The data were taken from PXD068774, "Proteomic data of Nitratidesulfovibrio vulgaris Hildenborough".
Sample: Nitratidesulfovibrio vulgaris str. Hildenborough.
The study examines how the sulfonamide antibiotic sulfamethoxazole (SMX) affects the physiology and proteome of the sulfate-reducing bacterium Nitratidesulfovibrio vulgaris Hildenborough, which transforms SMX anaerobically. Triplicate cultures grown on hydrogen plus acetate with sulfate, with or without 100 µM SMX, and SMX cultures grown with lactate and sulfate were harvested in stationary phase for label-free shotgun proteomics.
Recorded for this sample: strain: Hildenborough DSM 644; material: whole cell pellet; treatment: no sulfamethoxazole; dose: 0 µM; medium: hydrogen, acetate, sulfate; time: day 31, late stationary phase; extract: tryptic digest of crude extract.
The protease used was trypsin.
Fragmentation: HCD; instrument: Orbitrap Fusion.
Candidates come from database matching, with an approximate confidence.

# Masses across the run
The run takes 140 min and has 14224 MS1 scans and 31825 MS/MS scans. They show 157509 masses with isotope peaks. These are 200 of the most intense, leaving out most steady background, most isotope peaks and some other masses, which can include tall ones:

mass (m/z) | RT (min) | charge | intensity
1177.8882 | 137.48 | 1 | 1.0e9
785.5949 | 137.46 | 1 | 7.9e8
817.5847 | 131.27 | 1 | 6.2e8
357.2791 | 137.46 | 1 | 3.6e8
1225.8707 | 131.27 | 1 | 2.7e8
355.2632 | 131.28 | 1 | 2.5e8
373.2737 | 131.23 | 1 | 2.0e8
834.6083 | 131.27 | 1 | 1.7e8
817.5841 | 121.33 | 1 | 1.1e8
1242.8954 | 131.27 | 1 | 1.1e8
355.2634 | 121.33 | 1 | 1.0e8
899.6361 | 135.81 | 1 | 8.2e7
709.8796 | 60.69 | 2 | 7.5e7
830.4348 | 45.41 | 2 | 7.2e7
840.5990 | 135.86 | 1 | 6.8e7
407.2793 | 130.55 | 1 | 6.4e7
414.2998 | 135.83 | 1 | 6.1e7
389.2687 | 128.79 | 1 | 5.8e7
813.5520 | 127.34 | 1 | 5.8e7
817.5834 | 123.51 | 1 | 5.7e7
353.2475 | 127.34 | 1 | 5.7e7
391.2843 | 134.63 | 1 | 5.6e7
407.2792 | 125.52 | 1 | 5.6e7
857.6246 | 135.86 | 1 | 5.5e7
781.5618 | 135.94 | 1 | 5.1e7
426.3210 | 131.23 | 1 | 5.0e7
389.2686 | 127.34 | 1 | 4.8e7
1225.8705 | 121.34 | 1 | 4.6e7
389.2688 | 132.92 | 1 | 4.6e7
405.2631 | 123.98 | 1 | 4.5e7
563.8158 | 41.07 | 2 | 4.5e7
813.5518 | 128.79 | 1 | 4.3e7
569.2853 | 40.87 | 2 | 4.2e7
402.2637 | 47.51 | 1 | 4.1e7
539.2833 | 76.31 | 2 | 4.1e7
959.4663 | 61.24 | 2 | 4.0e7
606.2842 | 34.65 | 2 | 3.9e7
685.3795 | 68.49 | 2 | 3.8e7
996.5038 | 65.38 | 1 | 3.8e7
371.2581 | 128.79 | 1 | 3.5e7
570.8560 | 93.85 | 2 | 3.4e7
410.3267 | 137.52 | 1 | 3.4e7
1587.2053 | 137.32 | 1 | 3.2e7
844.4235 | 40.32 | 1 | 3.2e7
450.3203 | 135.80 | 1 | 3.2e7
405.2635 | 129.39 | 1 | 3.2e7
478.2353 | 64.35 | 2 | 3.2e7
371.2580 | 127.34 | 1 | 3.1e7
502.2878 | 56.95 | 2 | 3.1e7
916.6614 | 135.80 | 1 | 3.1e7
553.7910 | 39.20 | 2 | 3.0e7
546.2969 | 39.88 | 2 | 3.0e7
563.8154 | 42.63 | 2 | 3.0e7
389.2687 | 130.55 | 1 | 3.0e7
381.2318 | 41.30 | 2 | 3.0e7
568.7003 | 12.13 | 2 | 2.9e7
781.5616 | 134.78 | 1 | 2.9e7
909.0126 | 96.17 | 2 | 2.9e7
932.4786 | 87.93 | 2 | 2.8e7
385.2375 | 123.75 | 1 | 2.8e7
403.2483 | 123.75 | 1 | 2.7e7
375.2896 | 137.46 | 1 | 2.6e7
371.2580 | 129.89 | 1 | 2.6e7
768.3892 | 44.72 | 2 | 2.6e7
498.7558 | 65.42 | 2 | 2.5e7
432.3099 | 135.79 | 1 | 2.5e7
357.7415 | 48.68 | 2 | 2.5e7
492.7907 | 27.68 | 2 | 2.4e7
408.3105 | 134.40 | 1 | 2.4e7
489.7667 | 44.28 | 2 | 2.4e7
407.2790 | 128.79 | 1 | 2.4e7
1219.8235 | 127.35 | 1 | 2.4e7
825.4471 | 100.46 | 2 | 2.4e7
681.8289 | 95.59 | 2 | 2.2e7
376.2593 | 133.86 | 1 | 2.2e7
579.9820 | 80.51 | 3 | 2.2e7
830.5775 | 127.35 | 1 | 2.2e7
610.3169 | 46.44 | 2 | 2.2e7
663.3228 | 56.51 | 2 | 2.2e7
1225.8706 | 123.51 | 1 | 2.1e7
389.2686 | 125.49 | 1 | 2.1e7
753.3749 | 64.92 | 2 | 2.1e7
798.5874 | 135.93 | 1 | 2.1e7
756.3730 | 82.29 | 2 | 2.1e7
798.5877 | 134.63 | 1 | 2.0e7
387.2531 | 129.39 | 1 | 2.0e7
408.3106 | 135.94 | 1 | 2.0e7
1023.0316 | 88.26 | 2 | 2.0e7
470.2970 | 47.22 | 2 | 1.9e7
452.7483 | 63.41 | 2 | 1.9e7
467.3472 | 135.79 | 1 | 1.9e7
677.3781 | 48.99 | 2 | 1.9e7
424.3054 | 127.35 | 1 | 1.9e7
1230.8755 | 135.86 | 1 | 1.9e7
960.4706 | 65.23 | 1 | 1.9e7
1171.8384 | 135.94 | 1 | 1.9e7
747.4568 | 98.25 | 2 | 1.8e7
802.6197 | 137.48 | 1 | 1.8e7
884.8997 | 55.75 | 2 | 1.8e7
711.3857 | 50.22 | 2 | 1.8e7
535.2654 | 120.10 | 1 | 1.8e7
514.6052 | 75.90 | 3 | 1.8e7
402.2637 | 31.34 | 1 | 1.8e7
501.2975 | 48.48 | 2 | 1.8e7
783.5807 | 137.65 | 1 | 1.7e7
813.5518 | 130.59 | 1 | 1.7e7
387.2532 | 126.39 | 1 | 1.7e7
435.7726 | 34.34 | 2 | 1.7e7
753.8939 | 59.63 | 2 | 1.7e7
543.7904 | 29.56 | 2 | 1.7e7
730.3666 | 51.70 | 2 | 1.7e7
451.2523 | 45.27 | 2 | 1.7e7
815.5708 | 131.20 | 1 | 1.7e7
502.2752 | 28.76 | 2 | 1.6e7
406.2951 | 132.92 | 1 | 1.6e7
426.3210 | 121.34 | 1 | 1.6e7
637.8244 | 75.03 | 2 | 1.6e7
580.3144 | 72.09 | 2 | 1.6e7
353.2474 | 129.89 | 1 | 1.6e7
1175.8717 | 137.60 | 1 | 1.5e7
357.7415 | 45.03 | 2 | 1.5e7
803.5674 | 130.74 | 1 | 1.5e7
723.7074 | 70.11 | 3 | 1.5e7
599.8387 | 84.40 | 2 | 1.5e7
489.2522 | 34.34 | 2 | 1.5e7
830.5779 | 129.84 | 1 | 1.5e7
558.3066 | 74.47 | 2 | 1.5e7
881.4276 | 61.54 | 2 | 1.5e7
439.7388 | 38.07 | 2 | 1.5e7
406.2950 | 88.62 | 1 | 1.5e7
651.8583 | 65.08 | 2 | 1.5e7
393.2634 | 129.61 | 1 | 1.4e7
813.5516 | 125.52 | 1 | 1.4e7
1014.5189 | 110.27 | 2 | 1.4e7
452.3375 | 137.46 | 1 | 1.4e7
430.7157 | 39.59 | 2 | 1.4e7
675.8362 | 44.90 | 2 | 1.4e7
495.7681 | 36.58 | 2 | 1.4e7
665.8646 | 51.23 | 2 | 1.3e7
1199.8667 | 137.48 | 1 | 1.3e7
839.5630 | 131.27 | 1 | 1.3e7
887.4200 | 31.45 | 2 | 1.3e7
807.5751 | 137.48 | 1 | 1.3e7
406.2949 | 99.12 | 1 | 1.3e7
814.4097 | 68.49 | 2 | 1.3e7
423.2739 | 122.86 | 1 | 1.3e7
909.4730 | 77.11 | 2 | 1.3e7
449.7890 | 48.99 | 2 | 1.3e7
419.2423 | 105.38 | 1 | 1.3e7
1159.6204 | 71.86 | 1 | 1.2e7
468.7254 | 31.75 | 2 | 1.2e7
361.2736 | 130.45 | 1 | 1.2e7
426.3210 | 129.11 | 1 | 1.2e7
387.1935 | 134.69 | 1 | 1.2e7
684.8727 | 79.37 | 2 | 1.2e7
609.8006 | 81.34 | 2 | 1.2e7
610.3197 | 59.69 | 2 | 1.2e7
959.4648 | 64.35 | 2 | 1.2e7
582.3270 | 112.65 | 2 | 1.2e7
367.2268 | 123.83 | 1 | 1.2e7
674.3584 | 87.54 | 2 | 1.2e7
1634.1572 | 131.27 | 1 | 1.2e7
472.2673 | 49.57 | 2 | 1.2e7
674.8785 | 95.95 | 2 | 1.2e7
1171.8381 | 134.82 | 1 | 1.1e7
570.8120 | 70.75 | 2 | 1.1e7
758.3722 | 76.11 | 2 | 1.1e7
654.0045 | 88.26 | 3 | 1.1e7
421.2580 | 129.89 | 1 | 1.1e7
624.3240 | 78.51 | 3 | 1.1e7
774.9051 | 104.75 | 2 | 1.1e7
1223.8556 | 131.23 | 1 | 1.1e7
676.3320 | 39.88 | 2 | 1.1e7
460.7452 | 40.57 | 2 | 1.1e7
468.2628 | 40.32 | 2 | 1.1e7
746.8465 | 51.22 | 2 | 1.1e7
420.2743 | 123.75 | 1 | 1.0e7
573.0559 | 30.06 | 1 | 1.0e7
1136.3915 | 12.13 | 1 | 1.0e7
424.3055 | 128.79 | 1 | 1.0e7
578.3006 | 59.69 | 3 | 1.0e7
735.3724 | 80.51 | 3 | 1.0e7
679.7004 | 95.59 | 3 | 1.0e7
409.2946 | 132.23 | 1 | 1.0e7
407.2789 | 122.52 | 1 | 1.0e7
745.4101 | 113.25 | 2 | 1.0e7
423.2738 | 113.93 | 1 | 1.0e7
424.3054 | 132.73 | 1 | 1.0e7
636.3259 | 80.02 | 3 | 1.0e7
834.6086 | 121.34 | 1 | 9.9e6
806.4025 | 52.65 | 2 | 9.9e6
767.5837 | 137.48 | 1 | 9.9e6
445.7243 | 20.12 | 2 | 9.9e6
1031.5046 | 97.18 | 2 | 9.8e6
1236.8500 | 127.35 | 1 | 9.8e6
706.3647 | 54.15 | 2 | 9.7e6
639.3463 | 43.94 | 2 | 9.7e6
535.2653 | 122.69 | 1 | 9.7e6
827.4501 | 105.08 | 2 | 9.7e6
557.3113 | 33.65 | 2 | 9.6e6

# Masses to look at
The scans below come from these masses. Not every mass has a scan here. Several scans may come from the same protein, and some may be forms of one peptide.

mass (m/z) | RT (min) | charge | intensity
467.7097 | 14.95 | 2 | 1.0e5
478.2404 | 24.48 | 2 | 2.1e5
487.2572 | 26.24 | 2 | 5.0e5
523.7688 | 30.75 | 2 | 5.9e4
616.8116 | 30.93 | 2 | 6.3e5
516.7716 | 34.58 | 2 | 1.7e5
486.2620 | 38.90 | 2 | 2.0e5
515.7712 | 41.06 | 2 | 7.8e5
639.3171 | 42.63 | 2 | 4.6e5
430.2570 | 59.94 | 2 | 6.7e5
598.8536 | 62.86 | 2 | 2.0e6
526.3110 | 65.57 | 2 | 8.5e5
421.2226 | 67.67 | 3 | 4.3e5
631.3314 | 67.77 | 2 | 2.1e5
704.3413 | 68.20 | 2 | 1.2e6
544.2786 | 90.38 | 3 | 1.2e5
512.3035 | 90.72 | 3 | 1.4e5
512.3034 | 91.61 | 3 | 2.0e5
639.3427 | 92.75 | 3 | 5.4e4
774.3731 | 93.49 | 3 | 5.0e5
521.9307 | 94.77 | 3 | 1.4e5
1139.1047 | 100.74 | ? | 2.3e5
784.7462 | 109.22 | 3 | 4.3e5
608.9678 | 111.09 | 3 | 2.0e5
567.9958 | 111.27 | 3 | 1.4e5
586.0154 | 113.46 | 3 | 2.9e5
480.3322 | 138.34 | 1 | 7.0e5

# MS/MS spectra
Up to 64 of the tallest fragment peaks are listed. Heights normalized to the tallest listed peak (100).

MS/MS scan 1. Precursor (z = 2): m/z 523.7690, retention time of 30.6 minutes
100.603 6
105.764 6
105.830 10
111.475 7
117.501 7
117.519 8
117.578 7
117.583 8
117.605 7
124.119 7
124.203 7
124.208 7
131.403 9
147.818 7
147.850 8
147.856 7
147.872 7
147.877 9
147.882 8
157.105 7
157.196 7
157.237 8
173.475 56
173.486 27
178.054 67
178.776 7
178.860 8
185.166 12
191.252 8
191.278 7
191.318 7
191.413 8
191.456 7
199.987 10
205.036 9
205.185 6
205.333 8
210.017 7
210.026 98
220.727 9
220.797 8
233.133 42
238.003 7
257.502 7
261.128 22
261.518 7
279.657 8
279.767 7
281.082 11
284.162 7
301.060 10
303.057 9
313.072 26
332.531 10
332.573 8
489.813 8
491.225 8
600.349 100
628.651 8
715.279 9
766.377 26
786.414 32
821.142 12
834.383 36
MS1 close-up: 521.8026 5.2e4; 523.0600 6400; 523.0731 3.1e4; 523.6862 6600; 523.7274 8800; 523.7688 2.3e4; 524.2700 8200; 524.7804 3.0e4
Potential peptides:
1. M[Oxidation]LADPQLSR | moderate, 80%
Labelled peaks: y5 600.349, a2 233.133, y7 786.414, b2 261.128

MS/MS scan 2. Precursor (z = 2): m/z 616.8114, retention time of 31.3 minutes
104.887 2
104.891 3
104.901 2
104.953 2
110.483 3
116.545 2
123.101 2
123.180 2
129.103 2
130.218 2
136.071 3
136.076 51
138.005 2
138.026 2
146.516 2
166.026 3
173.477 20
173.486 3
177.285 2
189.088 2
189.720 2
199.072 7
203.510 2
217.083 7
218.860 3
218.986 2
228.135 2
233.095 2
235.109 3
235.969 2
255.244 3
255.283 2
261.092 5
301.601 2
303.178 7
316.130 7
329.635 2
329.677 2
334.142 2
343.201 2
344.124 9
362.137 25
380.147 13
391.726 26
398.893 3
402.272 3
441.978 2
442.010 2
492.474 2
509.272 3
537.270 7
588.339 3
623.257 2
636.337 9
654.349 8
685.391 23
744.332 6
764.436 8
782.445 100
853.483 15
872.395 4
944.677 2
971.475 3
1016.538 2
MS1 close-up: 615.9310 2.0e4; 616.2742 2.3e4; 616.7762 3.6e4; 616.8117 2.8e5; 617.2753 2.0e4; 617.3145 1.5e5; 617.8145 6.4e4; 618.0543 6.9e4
Potential peptides:
1. ESYAPPGEGVVK | very strong, 99%
Labelled peaks: y8 782.445, imm Y 136.076, y8^2 391.726, b3-H2O 362.137, y7 685.391, y9 853.483, b3 380.147, y8-H2O 764.436, b2 217.083, internal-PPGEGV 537.270, b2-H2O 199.072, y6 588.339, y4 402.272, internal-YA 235.109, a2 189.088, y1-H2O 129.103, y7^2 343.201, y10 1016.538

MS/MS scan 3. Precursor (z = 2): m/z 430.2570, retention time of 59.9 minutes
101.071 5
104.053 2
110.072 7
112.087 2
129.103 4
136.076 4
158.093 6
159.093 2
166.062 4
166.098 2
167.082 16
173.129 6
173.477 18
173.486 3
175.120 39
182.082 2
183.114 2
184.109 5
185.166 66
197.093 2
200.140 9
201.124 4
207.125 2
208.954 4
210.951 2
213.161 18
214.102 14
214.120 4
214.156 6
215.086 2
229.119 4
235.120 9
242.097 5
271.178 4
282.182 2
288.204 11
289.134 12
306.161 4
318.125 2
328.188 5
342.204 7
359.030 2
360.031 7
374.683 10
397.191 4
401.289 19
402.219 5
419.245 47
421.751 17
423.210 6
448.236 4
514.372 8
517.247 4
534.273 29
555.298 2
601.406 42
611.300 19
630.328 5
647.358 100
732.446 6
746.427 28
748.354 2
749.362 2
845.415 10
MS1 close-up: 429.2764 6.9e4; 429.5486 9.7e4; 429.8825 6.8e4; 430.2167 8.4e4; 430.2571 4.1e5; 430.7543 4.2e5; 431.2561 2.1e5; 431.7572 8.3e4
Potential peptides:
1. IVLDIMR | very strong, 99%
Labelled peaks: y5 647.358, a2 185.166, y3 419.245, y1 175.120, y4 534.273, y6 746.427, b2 213.161, precursor-NH3^2 421.751, y2-NH3 289.134, internal-LDI 342.204, y1-NH3 158.093, y3-NH3 402.219, y5-NH3 630.328, internal-VLD 328.188, internal-LD 229.119, internal-LD-CO 201.124, y2 306.161, y4-NH3 517.247, imm M 104.053, imm R-NH3 112.087
Probable co-eluting peptide: QMSLLLR [z=2] - y2 288.204, y3 401.289, y4 514.372, y5 601.406, y6 732.446

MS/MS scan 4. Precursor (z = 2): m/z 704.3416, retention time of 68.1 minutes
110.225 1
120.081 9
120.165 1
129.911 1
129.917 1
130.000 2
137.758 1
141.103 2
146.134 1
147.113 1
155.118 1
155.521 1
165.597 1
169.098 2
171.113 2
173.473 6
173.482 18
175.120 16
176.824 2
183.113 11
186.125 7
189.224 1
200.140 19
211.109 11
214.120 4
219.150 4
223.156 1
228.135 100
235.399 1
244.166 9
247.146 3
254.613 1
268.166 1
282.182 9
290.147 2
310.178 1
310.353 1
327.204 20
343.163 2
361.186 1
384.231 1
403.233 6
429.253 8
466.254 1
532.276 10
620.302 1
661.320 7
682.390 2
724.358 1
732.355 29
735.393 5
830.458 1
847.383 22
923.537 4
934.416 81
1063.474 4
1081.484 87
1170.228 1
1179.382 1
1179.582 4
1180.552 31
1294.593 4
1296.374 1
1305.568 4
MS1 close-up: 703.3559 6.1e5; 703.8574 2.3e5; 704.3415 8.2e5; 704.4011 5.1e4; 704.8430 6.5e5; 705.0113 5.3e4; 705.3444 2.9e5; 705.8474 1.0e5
Potential peptides:
1. LNVFSDAEELDR | very strong, 99%
Labelled peaks: b2 228.135, y9 1081.484, y8 934.416, y10 1180.552, y6 732.355, y7 847.383, b3 327.204, a2 200.140, y1 175.120, b2-NH3 211.109, y4 532.276, imm F 120.081, internal-NV-CO 186.125, y5 661.320, y3 403.233, internal-VF-CO 219.150, y11 1294.593, y9-H2O 1063.474, internal-NV 214.120, internal-VF 247.146, y2 290.147, b3-NH3 310.178, internal-NVF 361.186

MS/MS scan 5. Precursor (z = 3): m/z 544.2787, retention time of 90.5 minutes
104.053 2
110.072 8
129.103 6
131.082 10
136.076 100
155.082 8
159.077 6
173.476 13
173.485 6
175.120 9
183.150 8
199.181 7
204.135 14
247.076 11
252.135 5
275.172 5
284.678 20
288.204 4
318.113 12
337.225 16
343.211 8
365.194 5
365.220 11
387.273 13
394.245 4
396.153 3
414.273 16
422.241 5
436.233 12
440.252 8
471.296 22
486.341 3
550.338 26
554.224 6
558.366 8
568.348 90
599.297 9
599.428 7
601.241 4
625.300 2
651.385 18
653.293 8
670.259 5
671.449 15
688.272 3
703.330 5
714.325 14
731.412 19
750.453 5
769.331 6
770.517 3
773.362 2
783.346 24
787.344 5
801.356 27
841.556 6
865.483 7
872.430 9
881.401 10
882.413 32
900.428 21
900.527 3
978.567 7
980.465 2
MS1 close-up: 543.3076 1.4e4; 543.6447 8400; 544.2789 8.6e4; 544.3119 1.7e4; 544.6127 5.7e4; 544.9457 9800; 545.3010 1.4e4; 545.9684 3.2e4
Potential peptides:
1. IGGHAYDSVYPGPIGK | very strong, 99%
Labelled peaks: imm Y 136.076, y6 568.348, b9-H2O 882.413, b8 801.356, b8-H2O 783.346, y5 471.296, b9 900.428, y6^2 284.678, y7 731.412, y4 414.273, b7 714.325, y2 204.135, b5 436.233, internal-PGPI 365.220, b6 599.297, a9 872.430, internal-PG 155.082, imm H 110.072, y1-H2O 129.103, internal-PGPIG 422.241, b4 365.194, internal-PGP 252.135, a8 773.362

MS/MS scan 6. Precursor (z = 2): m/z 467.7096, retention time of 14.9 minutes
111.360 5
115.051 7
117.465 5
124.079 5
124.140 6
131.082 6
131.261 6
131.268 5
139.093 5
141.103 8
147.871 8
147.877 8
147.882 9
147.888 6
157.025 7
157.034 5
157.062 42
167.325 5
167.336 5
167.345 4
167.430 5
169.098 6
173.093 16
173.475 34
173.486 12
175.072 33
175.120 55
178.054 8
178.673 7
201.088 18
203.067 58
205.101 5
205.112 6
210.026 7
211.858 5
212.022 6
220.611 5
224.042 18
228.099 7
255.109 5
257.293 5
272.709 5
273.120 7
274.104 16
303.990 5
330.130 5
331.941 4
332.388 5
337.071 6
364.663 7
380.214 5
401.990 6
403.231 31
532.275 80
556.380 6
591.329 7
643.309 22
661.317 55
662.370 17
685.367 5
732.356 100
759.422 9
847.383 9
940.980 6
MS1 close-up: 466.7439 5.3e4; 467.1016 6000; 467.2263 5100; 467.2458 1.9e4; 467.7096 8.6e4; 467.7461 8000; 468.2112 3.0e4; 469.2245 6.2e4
Relative to scan 4, this peptide measures about 473.26 Da lighter. Shared peaks include scan 4's y1, y3, y4, y5, y6 and y7.
Potential peptides:
1. SDAEELDR | very strong, 99%
Labelled peaks: y6 732.356, y4 532.275, b2 203.067, y5 661.317, y1 175.120, a2 175.072, y3 403.231, y5-H2O 643.309, internal-AE 201.088, b3 274.104, internal-AE-CO 173.093, y7 847.383, y2-NH3 273.120, internal-AEE 330.130

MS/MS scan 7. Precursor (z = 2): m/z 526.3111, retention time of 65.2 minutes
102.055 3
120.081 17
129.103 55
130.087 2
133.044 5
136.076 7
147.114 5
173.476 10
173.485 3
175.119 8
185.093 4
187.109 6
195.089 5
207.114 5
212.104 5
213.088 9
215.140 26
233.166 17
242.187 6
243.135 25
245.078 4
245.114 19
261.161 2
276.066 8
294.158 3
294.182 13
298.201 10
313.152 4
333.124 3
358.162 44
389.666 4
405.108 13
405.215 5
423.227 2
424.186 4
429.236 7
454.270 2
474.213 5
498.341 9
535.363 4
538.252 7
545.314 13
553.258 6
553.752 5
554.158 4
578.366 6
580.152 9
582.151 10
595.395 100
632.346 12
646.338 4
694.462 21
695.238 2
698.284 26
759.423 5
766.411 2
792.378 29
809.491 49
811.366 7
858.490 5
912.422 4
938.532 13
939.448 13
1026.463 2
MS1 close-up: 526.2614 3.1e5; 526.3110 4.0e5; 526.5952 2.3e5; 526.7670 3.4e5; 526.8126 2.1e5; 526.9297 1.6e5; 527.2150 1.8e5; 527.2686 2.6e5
Potential peptides:
1. LEDVPPLLR | very strong, 99%
Labelled peaks: y5 595.395, y7 809.491, b3 358.162, a2 215.140, b2 243.135, y6 694.462, internal-VPP 294.182, y8 938.532, y5^2 298.201, y4 498.341, y1 175.119, y5-NH3 578.366, internal-ED 245.078, imm E 102.055

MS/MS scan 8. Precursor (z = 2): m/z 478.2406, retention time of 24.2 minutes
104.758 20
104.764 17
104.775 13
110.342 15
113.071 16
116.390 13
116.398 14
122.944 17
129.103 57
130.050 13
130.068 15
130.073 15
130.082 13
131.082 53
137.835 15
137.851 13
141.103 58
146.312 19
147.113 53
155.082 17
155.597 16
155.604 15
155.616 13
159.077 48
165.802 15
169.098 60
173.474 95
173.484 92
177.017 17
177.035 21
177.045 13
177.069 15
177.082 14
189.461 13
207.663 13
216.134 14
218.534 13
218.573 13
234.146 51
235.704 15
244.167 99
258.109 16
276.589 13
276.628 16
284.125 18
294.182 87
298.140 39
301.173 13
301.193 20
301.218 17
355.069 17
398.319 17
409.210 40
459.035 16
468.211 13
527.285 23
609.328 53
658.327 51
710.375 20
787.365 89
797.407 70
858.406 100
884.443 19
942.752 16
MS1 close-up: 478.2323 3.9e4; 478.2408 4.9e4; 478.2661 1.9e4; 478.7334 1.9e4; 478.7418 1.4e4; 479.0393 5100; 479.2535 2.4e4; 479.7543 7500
Potential peptides:
1. ASSTSIDFK | very strong, 99%
Labelled peaks: y2 294.182, y7 797.407, y1-H2O 129.103, y1 147.113, a2 131.082, y5 609.328, b2 159.077, y3 409.210, y6 710.375, y8 884.443

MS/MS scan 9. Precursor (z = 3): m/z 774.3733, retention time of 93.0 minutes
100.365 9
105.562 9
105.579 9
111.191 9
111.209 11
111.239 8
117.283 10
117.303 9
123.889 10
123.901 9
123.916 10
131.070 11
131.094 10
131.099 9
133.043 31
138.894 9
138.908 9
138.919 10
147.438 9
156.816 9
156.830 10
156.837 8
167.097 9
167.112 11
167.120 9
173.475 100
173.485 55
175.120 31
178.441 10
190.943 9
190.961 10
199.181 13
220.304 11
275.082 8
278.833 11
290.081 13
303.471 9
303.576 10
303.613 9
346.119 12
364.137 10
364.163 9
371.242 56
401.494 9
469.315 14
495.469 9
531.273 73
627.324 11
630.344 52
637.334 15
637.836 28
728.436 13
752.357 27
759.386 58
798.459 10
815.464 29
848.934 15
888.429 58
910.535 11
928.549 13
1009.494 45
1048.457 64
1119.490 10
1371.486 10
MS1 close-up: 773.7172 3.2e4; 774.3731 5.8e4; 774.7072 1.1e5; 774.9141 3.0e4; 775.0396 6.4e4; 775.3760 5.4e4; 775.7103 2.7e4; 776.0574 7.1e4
Potential peptides:
1. KGVLATASSLC[Carbamidomethyl]NAC[Carbamidomethyl]EEVC[Carbamidomethyl]PVR | very strong, 99%
Labelled peaks: y4 531.273, y8 1048.457, y7 888.429, y6 759.386, y3 371.242, y5 630.344, imm C(cam) 133.043, y1 175.120, b9 815.464, b13^2 637.334, b5 469.315, internal-C[Carbamidomethyl]E 290.081, b10 928.549, b8 728.436, internal-C[Carbamidomethyl]NA 346.119, b10-H2O 910.535, y9 1119.490, internal-C[Carbamidomethyl]N 275.082

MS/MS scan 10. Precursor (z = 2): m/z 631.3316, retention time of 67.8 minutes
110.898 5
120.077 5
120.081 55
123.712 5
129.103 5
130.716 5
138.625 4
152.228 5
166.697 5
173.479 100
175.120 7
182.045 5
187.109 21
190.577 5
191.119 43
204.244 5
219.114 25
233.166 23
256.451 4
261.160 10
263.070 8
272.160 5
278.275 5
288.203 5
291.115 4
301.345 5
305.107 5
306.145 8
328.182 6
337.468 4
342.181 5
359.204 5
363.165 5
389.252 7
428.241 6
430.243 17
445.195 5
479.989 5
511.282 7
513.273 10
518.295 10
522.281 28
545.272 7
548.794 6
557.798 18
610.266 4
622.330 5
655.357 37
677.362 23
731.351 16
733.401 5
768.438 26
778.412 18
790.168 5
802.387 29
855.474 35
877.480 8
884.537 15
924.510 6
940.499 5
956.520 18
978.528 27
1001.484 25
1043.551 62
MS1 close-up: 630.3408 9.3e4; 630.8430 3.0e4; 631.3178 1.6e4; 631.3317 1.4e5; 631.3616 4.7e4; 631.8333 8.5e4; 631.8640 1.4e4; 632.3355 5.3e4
Potential peptides:
1. FASTSLHELTR | very strong, 99%
Labelled peaks: y9 1043.551, imm F 120.081, a2 191.119, y5 655.357, y7 855.474, y9^2 522.281, y6 768.438, b2 219.114, y8 956.520, y10^2 557.798, y9-H2O^2 513.273, y4 518.295, b3 306.145, y3 389.252, y1 175.120, y10-H2O^2 548.794, y5^2 328.182, y7^2 428.241, precursor-H2O^2 622.330
Probable co-eluting peptide: LGITVTPYELR [z=2] - y2 288.203, y5 677.362, y6 778.412, y7 877.480, y8 978.528

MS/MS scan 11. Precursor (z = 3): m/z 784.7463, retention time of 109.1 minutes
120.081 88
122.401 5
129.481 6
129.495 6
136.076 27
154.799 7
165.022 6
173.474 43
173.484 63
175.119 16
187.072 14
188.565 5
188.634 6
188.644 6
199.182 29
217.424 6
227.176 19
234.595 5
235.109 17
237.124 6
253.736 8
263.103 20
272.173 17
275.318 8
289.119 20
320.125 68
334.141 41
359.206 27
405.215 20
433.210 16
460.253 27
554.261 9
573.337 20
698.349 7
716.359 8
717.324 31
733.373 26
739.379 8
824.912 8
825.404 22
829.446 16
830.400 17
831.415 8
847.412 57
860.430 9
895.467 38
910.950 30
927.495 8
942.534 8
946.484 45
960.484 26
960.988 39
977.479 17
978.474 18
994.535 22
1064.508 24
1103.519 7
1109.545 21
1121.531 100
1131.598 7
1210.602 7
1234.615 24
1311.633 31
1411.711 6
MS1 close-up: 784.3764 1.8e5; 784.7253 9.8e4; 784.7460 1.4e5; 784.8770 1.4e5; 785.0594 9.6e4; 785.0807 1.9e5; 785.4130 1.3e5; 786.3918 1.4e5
Potential peptides:
1. LLTGSATGQLVTTYVNC[Carbamidomethyl]ITSPR | very strong, 99%
Labelled peaks: y7 847.412, y8 946.484, y11 1311.633, a2 199.182, imm Y 136.076, y3 359.206, y4 460.253, y6 733.373, y9 1109.545, y5 573.337, b2 227.176, y2 272.173, y1 175.119, b9 829.446, b10 942.534, y10 1210.602

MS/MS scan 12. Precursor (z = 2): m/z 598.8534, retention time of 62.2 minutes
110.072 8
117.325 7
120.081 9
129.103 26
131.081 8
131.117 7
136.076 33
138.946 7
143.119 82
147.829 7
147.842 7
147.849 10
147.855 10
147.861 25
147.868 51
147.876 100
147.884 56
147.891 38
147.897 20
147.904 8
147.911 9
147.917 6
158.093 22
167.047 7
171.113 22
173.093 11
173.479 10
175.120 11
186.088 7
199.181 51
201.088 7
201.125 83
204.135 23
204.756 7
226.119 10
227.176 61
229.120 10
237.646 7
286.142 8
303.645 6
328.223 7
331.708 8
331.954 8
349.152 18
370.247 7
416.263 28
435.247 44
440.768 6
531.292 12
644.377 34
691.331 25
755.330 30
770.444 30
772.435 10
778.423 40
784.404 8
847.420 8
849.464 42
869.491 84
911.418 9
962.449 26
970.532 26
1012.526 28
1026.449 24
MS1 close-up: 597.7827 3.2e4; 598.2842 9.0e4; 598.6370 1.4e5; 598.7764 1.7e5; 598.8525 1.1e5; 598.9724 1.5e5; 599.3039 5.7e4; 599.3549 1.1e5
Potential peptides:
1. ILTPQIDGLAR | very strong, 99%
Labelled peaks: y8 869.491, b2 227.176, a2 199.181, y8^2 435.247, y6 644.377, y4 416.263, y9 970.532, y1-NH3 158.093, y5 531.292, y1 175.120, y7 772.435, b3 328.223
Probable co-eluting peptide: GIDGVMM[Oxidation]LGC[Carbamidomethyl]K [z=2] - b2 171.113, b3 286.142, y6 755.330, y8 911.418, y9 1026.449

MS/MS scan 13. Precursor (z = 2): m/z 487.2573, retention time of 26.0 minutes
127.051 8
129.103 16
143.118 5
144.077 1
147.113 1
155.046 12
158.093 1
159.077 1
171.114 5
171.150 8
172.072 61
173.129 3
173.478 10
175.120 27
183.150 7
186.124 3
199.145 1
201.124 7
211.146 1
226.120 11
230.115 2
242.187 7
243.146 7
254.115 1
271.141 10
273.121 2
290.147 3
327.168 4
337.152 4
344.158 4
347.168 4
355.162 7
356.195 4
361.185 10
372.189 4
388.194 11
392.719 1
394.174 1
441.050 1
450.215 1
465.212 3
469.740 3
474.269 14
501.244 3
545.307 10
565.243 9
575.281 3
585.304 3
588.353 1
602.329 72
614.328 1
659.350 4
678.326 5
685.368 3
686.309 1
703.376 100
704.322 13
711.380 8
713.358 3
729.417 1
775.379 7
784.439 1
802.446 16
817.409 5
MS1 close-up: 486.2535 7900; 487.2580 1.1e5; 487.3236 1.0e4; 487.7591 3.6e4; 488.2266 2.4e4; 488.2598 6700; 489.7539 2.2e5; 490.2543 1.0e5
Potential peptides:
1. GNVTGALADR | very strong, 99%
Labelled peaks: y7 703.376, y6 602.329, b2 172.072, y1 175.120, y8 802.446, y4 474.269, b2-NH3 155.046, y5 545.307, b3 271.141, y3 361.185, internal-VT 201.124, b4-NH3 355.162, a3 243.146, b4 372.189, y3-NH3 344.158, y2 290.147, internal-VT-CO 173.129, y6-NH3 585.304, y7-H2O 685.368, y2-NH3 273.121, internal-TGA 230.115, y8-H2O^2 392.719, b3-NH3 254.115, y1-NH3 158.093, internal-TG 159.077, y8-H2O 784.439, a2 144.077

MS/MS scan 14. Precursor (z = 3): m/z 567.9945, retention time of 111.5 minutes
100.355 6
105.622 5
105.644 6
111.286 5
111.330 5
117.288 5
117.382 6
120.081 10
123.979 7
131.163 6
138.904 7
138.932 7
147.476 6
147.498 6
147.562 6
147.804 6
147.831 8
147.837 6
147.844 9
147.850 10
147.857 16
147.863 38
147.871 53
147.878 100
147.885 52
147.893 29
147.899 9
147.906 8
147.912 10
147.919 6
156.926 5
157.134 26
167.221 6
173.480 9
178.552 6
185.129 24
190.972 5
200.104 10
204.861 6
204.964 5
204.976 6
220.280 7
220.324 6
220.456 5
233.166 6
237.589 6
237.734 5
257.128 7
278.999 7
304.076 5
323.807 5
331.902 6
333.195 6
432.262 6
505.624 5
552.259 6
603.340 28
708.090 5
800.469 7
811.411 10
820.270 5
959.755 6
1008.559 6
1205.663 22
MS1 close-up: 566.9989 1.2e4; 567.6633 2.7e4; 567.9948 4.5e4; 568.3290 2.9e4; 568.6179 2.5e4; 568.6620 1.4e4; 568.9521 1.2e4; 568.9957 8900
Potential peptides:
1. ALAQLPALLEQLEHR | weak, 60%
Labelled peaks: y10^2 603.340, a2 157.134, b2 185.129, y10 1205.663, y6 811.411

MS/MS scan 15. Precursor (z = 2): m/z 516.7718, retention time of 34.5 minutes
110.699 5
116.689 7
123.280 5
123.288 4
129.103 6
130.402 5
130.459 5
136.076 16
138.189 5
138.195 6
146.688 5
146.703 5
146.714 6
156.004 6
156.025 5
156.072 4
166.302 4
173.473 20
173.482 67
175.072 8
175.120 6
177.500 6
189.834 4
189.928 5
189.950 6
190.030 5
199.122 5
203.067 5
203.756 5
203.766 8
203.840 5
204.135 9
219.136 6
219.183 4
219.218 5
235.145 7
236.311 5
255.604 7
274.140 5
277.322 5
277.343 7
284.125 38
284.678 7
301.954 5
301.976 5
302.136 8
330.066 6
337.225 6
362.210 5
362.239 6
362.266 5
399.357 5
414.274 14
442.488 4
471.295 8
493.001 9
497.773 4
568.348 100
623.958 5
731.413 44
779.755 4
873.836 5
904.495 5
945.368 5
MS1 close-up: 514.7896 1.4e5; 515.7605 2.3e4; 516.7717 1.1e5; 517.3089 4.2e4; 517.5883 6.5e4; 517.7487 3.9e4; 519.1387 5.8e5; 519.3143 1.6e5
Compared with scan 5, the neutral mass is about 598.29 Da lighter. Recurring here: scan 5's y2, y4, y5, y6, y6^2 and y7. Shifted by that mass: that scan's b8 to 203.067 (b2 here), b9 to 302.136 (b3 here).
Potential peptides:
1. DSVYPGPIGK | very strong, 99%
Labelled peaks: y6 568.348, y7 731.413, b3-H2O 284.125, imm Y 136.076, y4 414.274, y2 204.135, b3 302.136, a2 175.072, y5 471.295, y6^2 284.678, y1-H2O 129.103, b2 203.067, a3 274.140

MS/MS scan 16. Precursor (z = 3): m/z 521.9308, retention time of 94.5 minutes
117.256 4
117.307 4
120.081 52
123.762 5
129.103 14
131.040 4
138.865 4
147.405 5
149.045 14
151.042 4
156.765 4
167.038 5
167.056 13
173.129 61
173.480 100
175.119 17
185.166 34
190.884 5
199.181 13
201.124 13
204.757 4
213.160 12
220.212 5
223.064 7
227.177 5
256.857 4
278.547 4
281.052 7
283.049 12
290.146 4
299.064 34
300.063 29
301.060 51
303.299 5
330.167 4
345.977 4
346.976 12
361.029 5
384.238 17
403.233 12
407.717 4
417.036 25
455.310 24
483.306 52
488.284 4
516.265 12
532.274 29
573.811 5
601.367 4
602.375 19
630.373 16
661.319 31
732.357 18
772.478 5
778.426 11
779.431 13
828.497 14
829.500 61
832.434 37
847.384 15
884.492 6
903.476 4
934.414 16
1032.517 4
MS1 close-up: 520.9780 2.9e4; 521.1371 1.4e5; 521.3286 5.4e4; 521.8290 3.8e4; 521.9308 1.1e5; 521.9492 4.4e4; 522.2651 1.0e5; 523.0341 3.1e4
Against scan 4, the neutral mass is about 156.10 Da heavier. Recurring here: scan 4's y1, y2, y3, y4, y5, y6, y7 and y8. Moved by the same mass: scan 4's b2 to 384.238 (b3 here), b3 to 483.306 (b4 here).
Potential peptides:
1. RLNVFSDAEELDR | very strong, 99%
Labelled peaks: b4 483.306, imm F 120.081, b7 832.434, y5 661.319, y4 532.274, a4 455.310, y6 732.357, b3 384.238, y1 175.119, y8 934.414, b5 630.373, y7 847.384, y3 403.233, y2 290.146, b8 903.476, b7-H2O^2 407.717, b9 1032.517

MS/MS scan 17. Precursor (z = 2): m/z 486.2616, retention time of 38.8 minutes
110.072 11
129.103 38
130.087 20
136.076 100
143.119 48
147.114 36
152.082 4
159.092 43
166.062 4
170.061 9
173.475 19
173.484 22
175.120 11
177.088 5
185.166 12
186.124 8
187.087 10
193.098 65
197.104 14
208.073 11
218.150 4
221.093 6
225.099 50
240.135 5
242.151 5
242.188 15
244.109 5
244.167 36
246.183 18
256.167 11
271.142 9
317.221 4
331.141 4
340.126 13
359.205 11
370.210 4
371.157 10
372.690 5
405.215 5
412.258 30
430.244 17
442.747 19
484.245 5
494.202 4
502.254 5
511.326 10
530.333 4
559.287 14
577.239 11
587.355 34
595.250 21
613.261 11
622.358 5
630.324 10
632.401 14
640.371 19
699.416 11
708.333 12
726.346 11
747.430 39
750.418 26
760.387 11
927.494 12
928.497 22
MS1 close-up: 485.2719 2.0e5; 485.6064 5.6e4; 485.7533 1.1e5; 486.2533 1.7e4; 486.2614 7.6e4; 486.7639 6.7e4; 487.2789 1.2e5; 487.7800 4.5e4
Potential peptides:
1. SHDATTLVK | very strong, 99%
Labelled peaks: b2 225.099, y7 747.430, y1-H2O 129.103, y1 147.114, b6-H2O 595.250, y1-NH3 130.087, y8^2 442.747, y2 246.183, y6 632.401, a2 197.104, b3 340.126, b7-H2O 708.333, b7 726.346, imm H 110.072, b6 613.261, b5-H2O 494.202
Probable co-eluting peptide: GYYGVNVAK [z=2] - y2 218.150, b2 221.093, y3 317.221, y5 530.333, y6 587.355, y7 750.418

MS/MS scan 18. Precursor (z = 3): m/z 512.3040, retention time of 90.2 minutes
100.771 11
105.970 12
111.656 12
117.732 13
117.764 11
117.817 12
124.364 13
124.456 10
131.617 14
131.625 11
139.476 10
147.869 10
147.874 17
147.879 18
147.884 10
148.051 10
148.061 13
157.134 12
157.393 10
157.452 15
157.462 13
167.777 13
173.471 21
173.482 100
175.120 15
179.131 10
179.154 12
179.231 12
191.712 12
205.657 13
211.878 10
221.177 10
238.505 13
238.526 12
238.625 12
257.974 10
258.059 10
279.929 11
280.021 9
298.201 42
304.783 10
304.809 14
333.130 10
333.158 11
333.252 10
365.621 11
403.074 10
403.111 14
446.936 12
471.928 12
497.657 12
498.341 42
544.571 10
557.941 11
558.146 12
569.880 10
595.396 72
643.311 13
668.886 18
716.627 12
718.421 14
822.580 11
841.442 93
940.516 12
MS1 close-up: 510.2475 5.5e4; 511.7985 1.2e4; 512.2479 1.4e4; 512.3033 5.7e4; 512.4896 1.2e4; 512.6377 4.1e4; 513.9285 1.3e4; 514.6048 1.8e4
Against scan 7, the neutral mass is about 483.28 Da heavier. The peaks in common include scan 7's y1, y4, y5 and y5^2. Moved by the same mass: scan 7's b3 to 841.442 (b7 here).
Potential peptides:
1. VVERLEDVPPLLR | very strong, 99%
Labelled peaks: b7 841.442, y5 595.396, y4 498.341, y5^2 298.201, y11^2 668.886, y1 175.120, y12^2 718.421, b8 940.516

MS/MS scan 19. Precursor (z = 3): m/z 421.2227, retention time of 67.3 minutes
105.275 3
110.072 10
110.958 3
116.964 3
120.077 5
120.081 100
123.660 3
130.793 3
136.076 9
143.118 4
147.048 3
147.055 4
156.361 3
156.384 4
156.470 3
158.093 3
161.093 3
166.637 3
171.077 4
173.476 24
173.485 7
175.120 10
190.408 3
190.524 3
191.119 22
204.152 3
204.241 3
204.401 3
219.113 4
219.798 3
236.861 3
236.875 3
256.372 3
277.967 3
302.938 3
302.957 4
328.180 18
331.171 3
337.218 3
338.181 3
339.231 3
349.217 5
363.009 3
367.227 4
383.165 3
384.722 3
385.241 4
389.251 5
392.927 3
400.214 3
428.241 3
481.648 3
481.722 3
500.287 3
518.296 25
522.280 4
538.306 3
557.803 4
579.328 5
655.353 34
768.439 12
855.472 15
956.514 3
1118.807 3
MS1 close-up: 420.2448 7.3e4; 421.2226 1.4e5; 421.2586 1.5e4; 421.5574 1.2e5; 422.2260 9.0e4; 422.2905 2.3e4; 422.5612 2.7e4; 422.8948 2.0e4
Same neutral mass as scan 10, at another charge and at about the same time. Recurring here: scan 10's y5, y5^2, y6, y7, y7^2, y8, y9^2 and y10^2.
Potential peptides:
1. FASTSLHELTR | very strong, 99%
Labelled peaks: imm F 120.081, y5 655.353, y4 518.296, a2 191.119, y5^2 328.180, y7 855.472, y6 768.439, imm H 110.072, y1 175.120, y3 389.251, y9^2 522.280, y10^2 557.803, b2 219.113, y7^2 428.241, y8 956.514, internal-SLH 338.181, y6^2 384.722, y1-NH3 158.093, y4-H2O 500.287

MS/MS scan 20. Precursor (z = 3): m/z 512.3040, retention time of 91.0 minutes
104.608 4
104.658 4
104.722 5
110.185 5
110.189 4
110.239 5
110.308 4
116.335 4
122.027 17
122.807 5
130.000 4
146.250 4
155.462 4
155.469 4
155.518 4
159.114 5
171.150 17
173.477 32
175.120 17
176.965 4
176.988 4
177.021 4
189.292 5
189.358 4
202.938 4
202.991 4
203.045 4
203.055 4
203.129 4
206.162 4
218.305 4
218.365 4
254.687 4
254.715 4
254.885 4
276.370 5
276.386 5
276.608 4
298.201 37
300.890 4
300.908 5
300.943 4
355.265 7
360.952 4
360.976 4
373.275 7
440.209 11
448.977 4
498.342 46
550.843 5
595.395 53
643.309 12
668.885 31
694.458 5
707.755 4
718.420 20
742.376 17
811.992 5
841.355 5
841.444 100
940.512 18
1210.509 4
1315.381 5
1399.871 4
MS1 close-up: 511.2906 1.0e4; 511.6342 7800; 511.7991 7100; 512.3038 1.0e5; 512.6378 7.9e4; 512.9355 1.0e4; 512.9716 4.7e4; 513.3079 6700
Same precursor as scan 18. Recurring here: that scan's b7, b8, y1, y4, y5, y5^2, y11^2 and y12^2.
Potential peptides:
1. VVERLEDVPPLLR | very strong, 99%
Labelled peaks: b7 841.444, y5 595.395, y4 498.342, y5^2 298.201, y11^2 668.885, y12^2 718.420, b8 940.512, y1 175.120, a2 171.150, y6 694.458

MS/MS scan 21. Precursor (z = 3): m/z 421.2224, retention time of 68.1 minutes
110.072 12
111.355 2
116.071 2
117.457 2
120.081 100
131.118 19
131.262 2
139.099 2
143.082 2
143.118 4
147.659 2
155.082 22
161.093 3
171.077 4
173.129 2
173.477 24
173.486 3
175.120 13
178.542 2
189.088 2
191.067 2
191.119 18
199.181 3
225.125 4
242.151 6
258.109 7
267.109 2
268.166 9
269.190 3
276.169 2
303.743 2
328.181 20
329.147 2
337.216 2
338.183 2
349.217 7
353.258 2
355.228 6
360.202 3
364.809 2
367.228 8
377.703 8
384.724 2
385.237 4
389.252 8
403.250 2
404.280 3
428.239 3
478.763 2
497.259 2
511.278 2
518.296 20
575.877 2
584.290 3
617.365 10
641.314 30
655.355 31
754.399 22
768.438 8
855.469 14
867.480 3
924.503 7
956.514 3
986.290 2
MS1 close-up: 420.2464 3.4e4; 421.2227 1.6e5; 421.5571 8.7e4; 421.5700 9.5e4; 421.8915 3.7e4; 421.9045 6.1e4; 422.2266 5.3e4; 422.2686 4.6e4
The same precursor as scan 19. The peaks in common include that scan's y4, y5, y5^2, y6, y6^2, y7, y7^2 and y8.
Potential peptides:
1. FASTSLHELTR | very strong, 99%
Labelled peaks: imm F 120.081, y5 655.355, y5^2 328.181, y4 518.296, a2 191.119, y7 855.469, y1 175.120, imm H 110.072, y6 768.438, y3 389.252, internal-ST-H2O 171.077, y7^2 428.239, internal-ST-CO 161.093, y8 956.514, y6^2 384.724, internal-HE 267.109, internal-ST 189.088, internal-SLH 338.183, y8^2 478.763, y2 276.169
Probable co-eluting peptide: LQPGIIGSHANR [z=3] - b2 242.151, y3 360.202, y4 497.259, y5 584.290, y6 641.314, y7 754.399, y8 867.480, y9 924.503

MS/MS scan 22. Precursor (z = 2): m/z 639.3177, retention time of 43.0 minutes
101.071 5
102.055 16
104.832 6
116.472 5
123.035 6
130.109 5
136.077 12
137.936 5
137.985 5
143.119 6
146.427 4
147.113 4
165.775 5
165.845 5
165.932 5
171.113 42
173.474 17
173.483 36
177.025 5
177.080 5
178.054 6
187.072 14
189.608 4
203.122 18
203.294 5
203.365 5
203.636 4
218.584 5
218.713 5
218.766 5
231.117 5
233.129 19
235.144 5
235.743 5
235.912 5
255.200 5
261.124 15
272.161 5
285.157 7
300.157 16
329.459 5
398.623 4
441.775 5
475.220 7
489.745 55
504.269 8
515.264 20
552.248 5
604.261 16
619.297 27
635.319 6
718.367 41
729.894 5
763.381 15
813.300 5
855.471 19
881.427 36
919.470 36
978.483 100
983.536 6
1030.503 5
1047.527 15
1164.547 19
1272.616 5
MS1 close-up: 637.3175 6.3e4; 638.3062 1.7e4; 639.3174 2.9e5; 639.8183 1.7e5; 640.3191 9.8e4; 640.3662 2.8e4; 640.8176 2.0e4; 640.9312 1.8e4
Potential peptides:
1. LGEPYVDEVEK | very strong, 99%
Labelled peaks: y8 978.483, y8^2 489.745, b2 171.113, y6 718.367, y7 881.427, y5 619.297, internal-PY-CO 233.129, y10 1164.547, imm E 102.055, internal-PYVDE 604.261, b3 300.157, internal-PY 261.124, internal-GE 187.072, imm Y 136.077, y4 504.269, internal-PYVD 475.220, a2 143.119, a3 272.161, y1 147.113

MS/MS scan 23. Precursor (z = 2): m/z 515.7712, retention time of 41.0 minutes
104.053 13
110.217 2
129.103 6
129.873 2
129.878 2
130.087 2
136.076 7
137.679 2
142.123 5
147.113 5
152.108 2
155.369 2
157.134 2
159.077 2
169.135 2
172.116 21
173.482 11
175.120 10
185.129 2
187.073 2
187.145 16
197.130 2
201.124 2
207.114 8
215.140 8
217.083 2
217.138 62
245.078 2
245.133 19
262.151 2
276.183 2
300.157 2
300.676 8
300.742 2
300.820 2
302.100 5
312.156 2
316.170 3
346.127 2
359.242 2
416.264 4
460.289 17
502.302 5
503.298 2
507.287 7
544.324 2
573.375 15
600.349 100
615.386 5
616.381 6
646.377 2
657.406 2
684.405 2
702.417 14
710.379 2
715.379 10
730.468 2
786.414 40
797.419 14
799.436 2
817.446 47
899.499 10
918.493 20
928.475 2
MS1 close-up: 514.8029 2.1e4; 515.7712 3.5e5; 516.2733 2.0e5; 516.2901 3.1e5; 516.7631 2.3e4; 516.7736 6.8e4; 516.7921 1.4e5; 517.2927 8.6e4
Potential peptides:
1. MLADPQLSR | very strong, 99%
Labelled peaks: y5 600.349, a2 217.138, y7 786.414, b2 245.133, imm M 104.053, y6 715.379, y1 175.120, y8 899.499, y5^2 300.676, b3 316.170, internal-AD-CO 159.077, internal-LS 201.124, y4 503.298, internal-LA 185.129, internal-AD 187.073, y2 262.151, internal-LAD 300.157, internal-LA-CO 157.134
Probable co-eluting peptide: LTDEITALR [z=2] - b2 215.140, y3 359.242, y4 460.289, y5 573.375, y6 702.417, y7 817.446, y8 918.493

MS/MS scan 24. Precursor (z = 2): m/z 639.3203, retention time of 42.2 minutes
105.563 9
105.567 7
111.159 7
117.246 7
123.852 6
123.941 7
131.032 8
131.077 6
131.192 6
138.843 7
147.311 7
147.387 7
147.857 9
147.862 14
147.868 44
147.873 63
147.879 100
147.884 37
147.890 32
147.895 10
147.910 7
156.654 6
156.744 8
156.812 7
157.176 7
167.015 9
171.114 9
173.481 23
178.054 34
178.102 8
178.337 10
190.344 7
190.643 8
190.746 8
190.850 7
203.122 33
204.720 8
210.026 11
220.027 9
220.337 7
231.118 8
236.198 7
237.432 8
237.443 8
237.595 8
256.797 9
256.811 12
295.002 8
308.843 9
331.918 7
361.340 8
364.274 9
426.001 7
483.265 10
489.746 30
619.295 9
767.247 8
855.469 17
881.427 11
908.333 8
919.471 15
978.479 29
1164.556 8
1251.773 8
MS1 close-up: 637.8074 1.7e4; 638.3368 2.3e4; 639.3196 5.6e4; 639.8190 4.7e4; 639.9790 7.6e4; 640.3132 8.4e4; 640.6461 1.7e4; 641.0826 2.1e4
Same precursor as scan 22. The peaks in common include that scan's b2, y5, y7, y8, y8^2 and y10.
Potential peptides:
1. LGEPYVDEVEK | strong, 90%
Labelled peaks: y8^2 489.746, y8 978.479, y7 881.427, y5 619.295, b2 171.114, y10 1164.556

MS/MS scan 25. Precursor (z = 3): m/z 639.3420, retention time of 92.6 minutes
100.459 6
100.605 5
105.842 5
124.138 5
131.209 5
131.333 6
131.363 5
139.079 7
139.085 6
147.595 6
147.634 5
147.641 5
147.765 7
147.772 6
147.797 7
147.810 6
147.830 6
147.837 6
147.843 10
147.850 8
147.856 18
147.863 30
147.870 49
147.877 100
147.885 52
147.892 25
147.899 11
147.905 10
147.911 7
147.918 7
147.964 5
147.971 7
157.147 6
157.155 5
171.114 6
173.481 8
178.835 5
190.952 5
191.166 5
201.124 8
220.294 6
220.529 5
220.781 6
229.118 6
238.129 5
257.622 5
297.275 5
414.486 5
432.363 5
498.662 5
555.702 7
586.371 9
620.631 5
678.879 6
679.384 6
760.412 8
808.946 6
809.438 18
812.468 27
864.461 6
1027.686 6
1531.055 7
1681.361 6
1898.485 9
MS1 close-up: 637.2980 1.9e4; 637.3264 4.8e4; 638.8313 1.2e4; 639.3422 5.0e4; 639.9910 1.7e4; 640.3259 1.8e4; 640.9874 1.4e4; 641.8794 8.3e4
Potential peptides:
1. LGEPYVDEVEKLNAIAR | moderate, 70%
Labelled peaks: y13^2 760.412, y12^2 isotope 679.384, y12^2 678.879, y15-H2O^2 864.461, y14^2 808.946, b2 171.114

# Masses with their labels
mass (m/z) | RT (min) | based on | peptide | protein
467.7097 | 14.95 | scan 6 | SDAEELDR | Iron-sulfur cluster-binding protein (Q72B56)
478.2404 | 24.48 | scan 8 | ASSTSIDFK | Iron-sulfur cluster-binding protein (Q72B56)
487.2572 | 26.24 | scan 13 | GNVTGALADR | Iron-sulfur cluster-binding protein (Q72B56)
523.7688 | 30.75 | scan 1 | M[Oxidation]LADPQLSR (uncertain) | Iron-sulfur cluster-binding protein (Q72B56), if the peptide is right
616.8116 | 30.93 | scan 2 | ESYAPPGEGVVK | Iron-sulfur cluster-binding protein (Q72B56)
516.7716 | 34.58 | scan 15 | DSVYPGPIGK | Iron-sulfur cluster-binding protein (Q72B56)
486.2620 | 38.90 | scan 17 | SHDATTLVK | Iron-sulfur cluster-binding protein (Q72B56)
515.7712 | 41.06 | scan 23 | MLADPQLSR | Iron-sulfur cluster-binding protein (Q72B56)
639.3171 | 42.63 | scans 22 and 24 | LGEPYVDEVEK | Iron-sulfur cluster-binding protein (Q72B56)
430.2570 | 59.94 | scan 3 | IVLDIMR | Iron-sulfur cluster-binding protein (Q72B56)
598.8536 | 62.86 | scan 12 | ILTPQIDGLAR | Iron-sulfur cluster-binding protein (Q72B56)
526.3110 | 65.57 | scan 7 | LEDVPPLLR | Iron-sulfur cluster-binding protein (Q72B56)
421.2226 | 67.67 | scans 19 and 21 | FASTSLHELTR | Iron-sulfur cluster-binding protein (Q72B56)
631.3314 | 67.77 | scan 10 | FASTSLHELTR | Iron-sulfur cluster-binding protein (Q72B56)
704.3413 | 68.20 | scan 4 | LNVFSDAEELDR | Iron-sulfur cluster-binding protein (Q72B56)
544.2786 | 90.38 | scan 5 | IGGHAYDSVYPGPIGK | Iron-sulfur cluster-binding protein (Q72B56)
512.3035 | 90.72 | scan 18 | VVERLEDVPPLLR | Iron-sulfur cluster-binding protein (Q72B56)
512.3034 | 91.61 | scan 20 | VVERLEDVPPLLR | Iron-sulfur cluster-binding protein (Q72B56)
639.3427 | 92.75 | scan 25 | LGEPYVDEVEKLNAIAR (uncertain) | Iron-sulfur cluster-binding protein (Q72B56), if the peptide is right
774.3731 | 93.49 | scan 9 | KGVLATASSLC[Carbamidomethyl]NAC[Carbamidomethyl]EEVC[Carbamidomethyl]PVR | Iron-sulfur cluster-binding protein (Q72B56)
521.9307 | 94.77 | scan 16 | RLNVFSDAEELDR | Iron-sulfur cluster-binding protein (Q72B56)
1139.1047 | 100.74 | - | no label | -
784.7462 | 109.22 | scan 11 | LLTGSATGQLVTTYVNC[Carbamidomethyl]ITSPR | Iron-sulfur cluster-binding protein (Q72B56)
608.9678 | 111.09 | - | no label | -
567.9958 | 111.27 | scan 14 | ALAQLPALLEQLEHR (uncertain) | Iron-sulfur cluster-binding protein (Q72B56), if the peptide is right
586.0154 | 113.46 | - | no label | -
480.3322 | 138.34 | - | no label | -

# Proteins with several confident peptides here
- Scans 2, 3, 4, 5, 6, 7, 8, 9, 10, 11, 12, 13, 15, 16, 17, 18, 19, 20, 21, 22, 23 and 24: 18 peptides of Iron-sulfur cluster-binding protein (DVU_1782, Q72B56). These scans cover residues 2-20, 37-49, 95-110, 172-182, 243-277, 300-308, 328-375, 388-399 and 458-468 of its 475 residues. Scans 1, 14 and 25 may belong here too.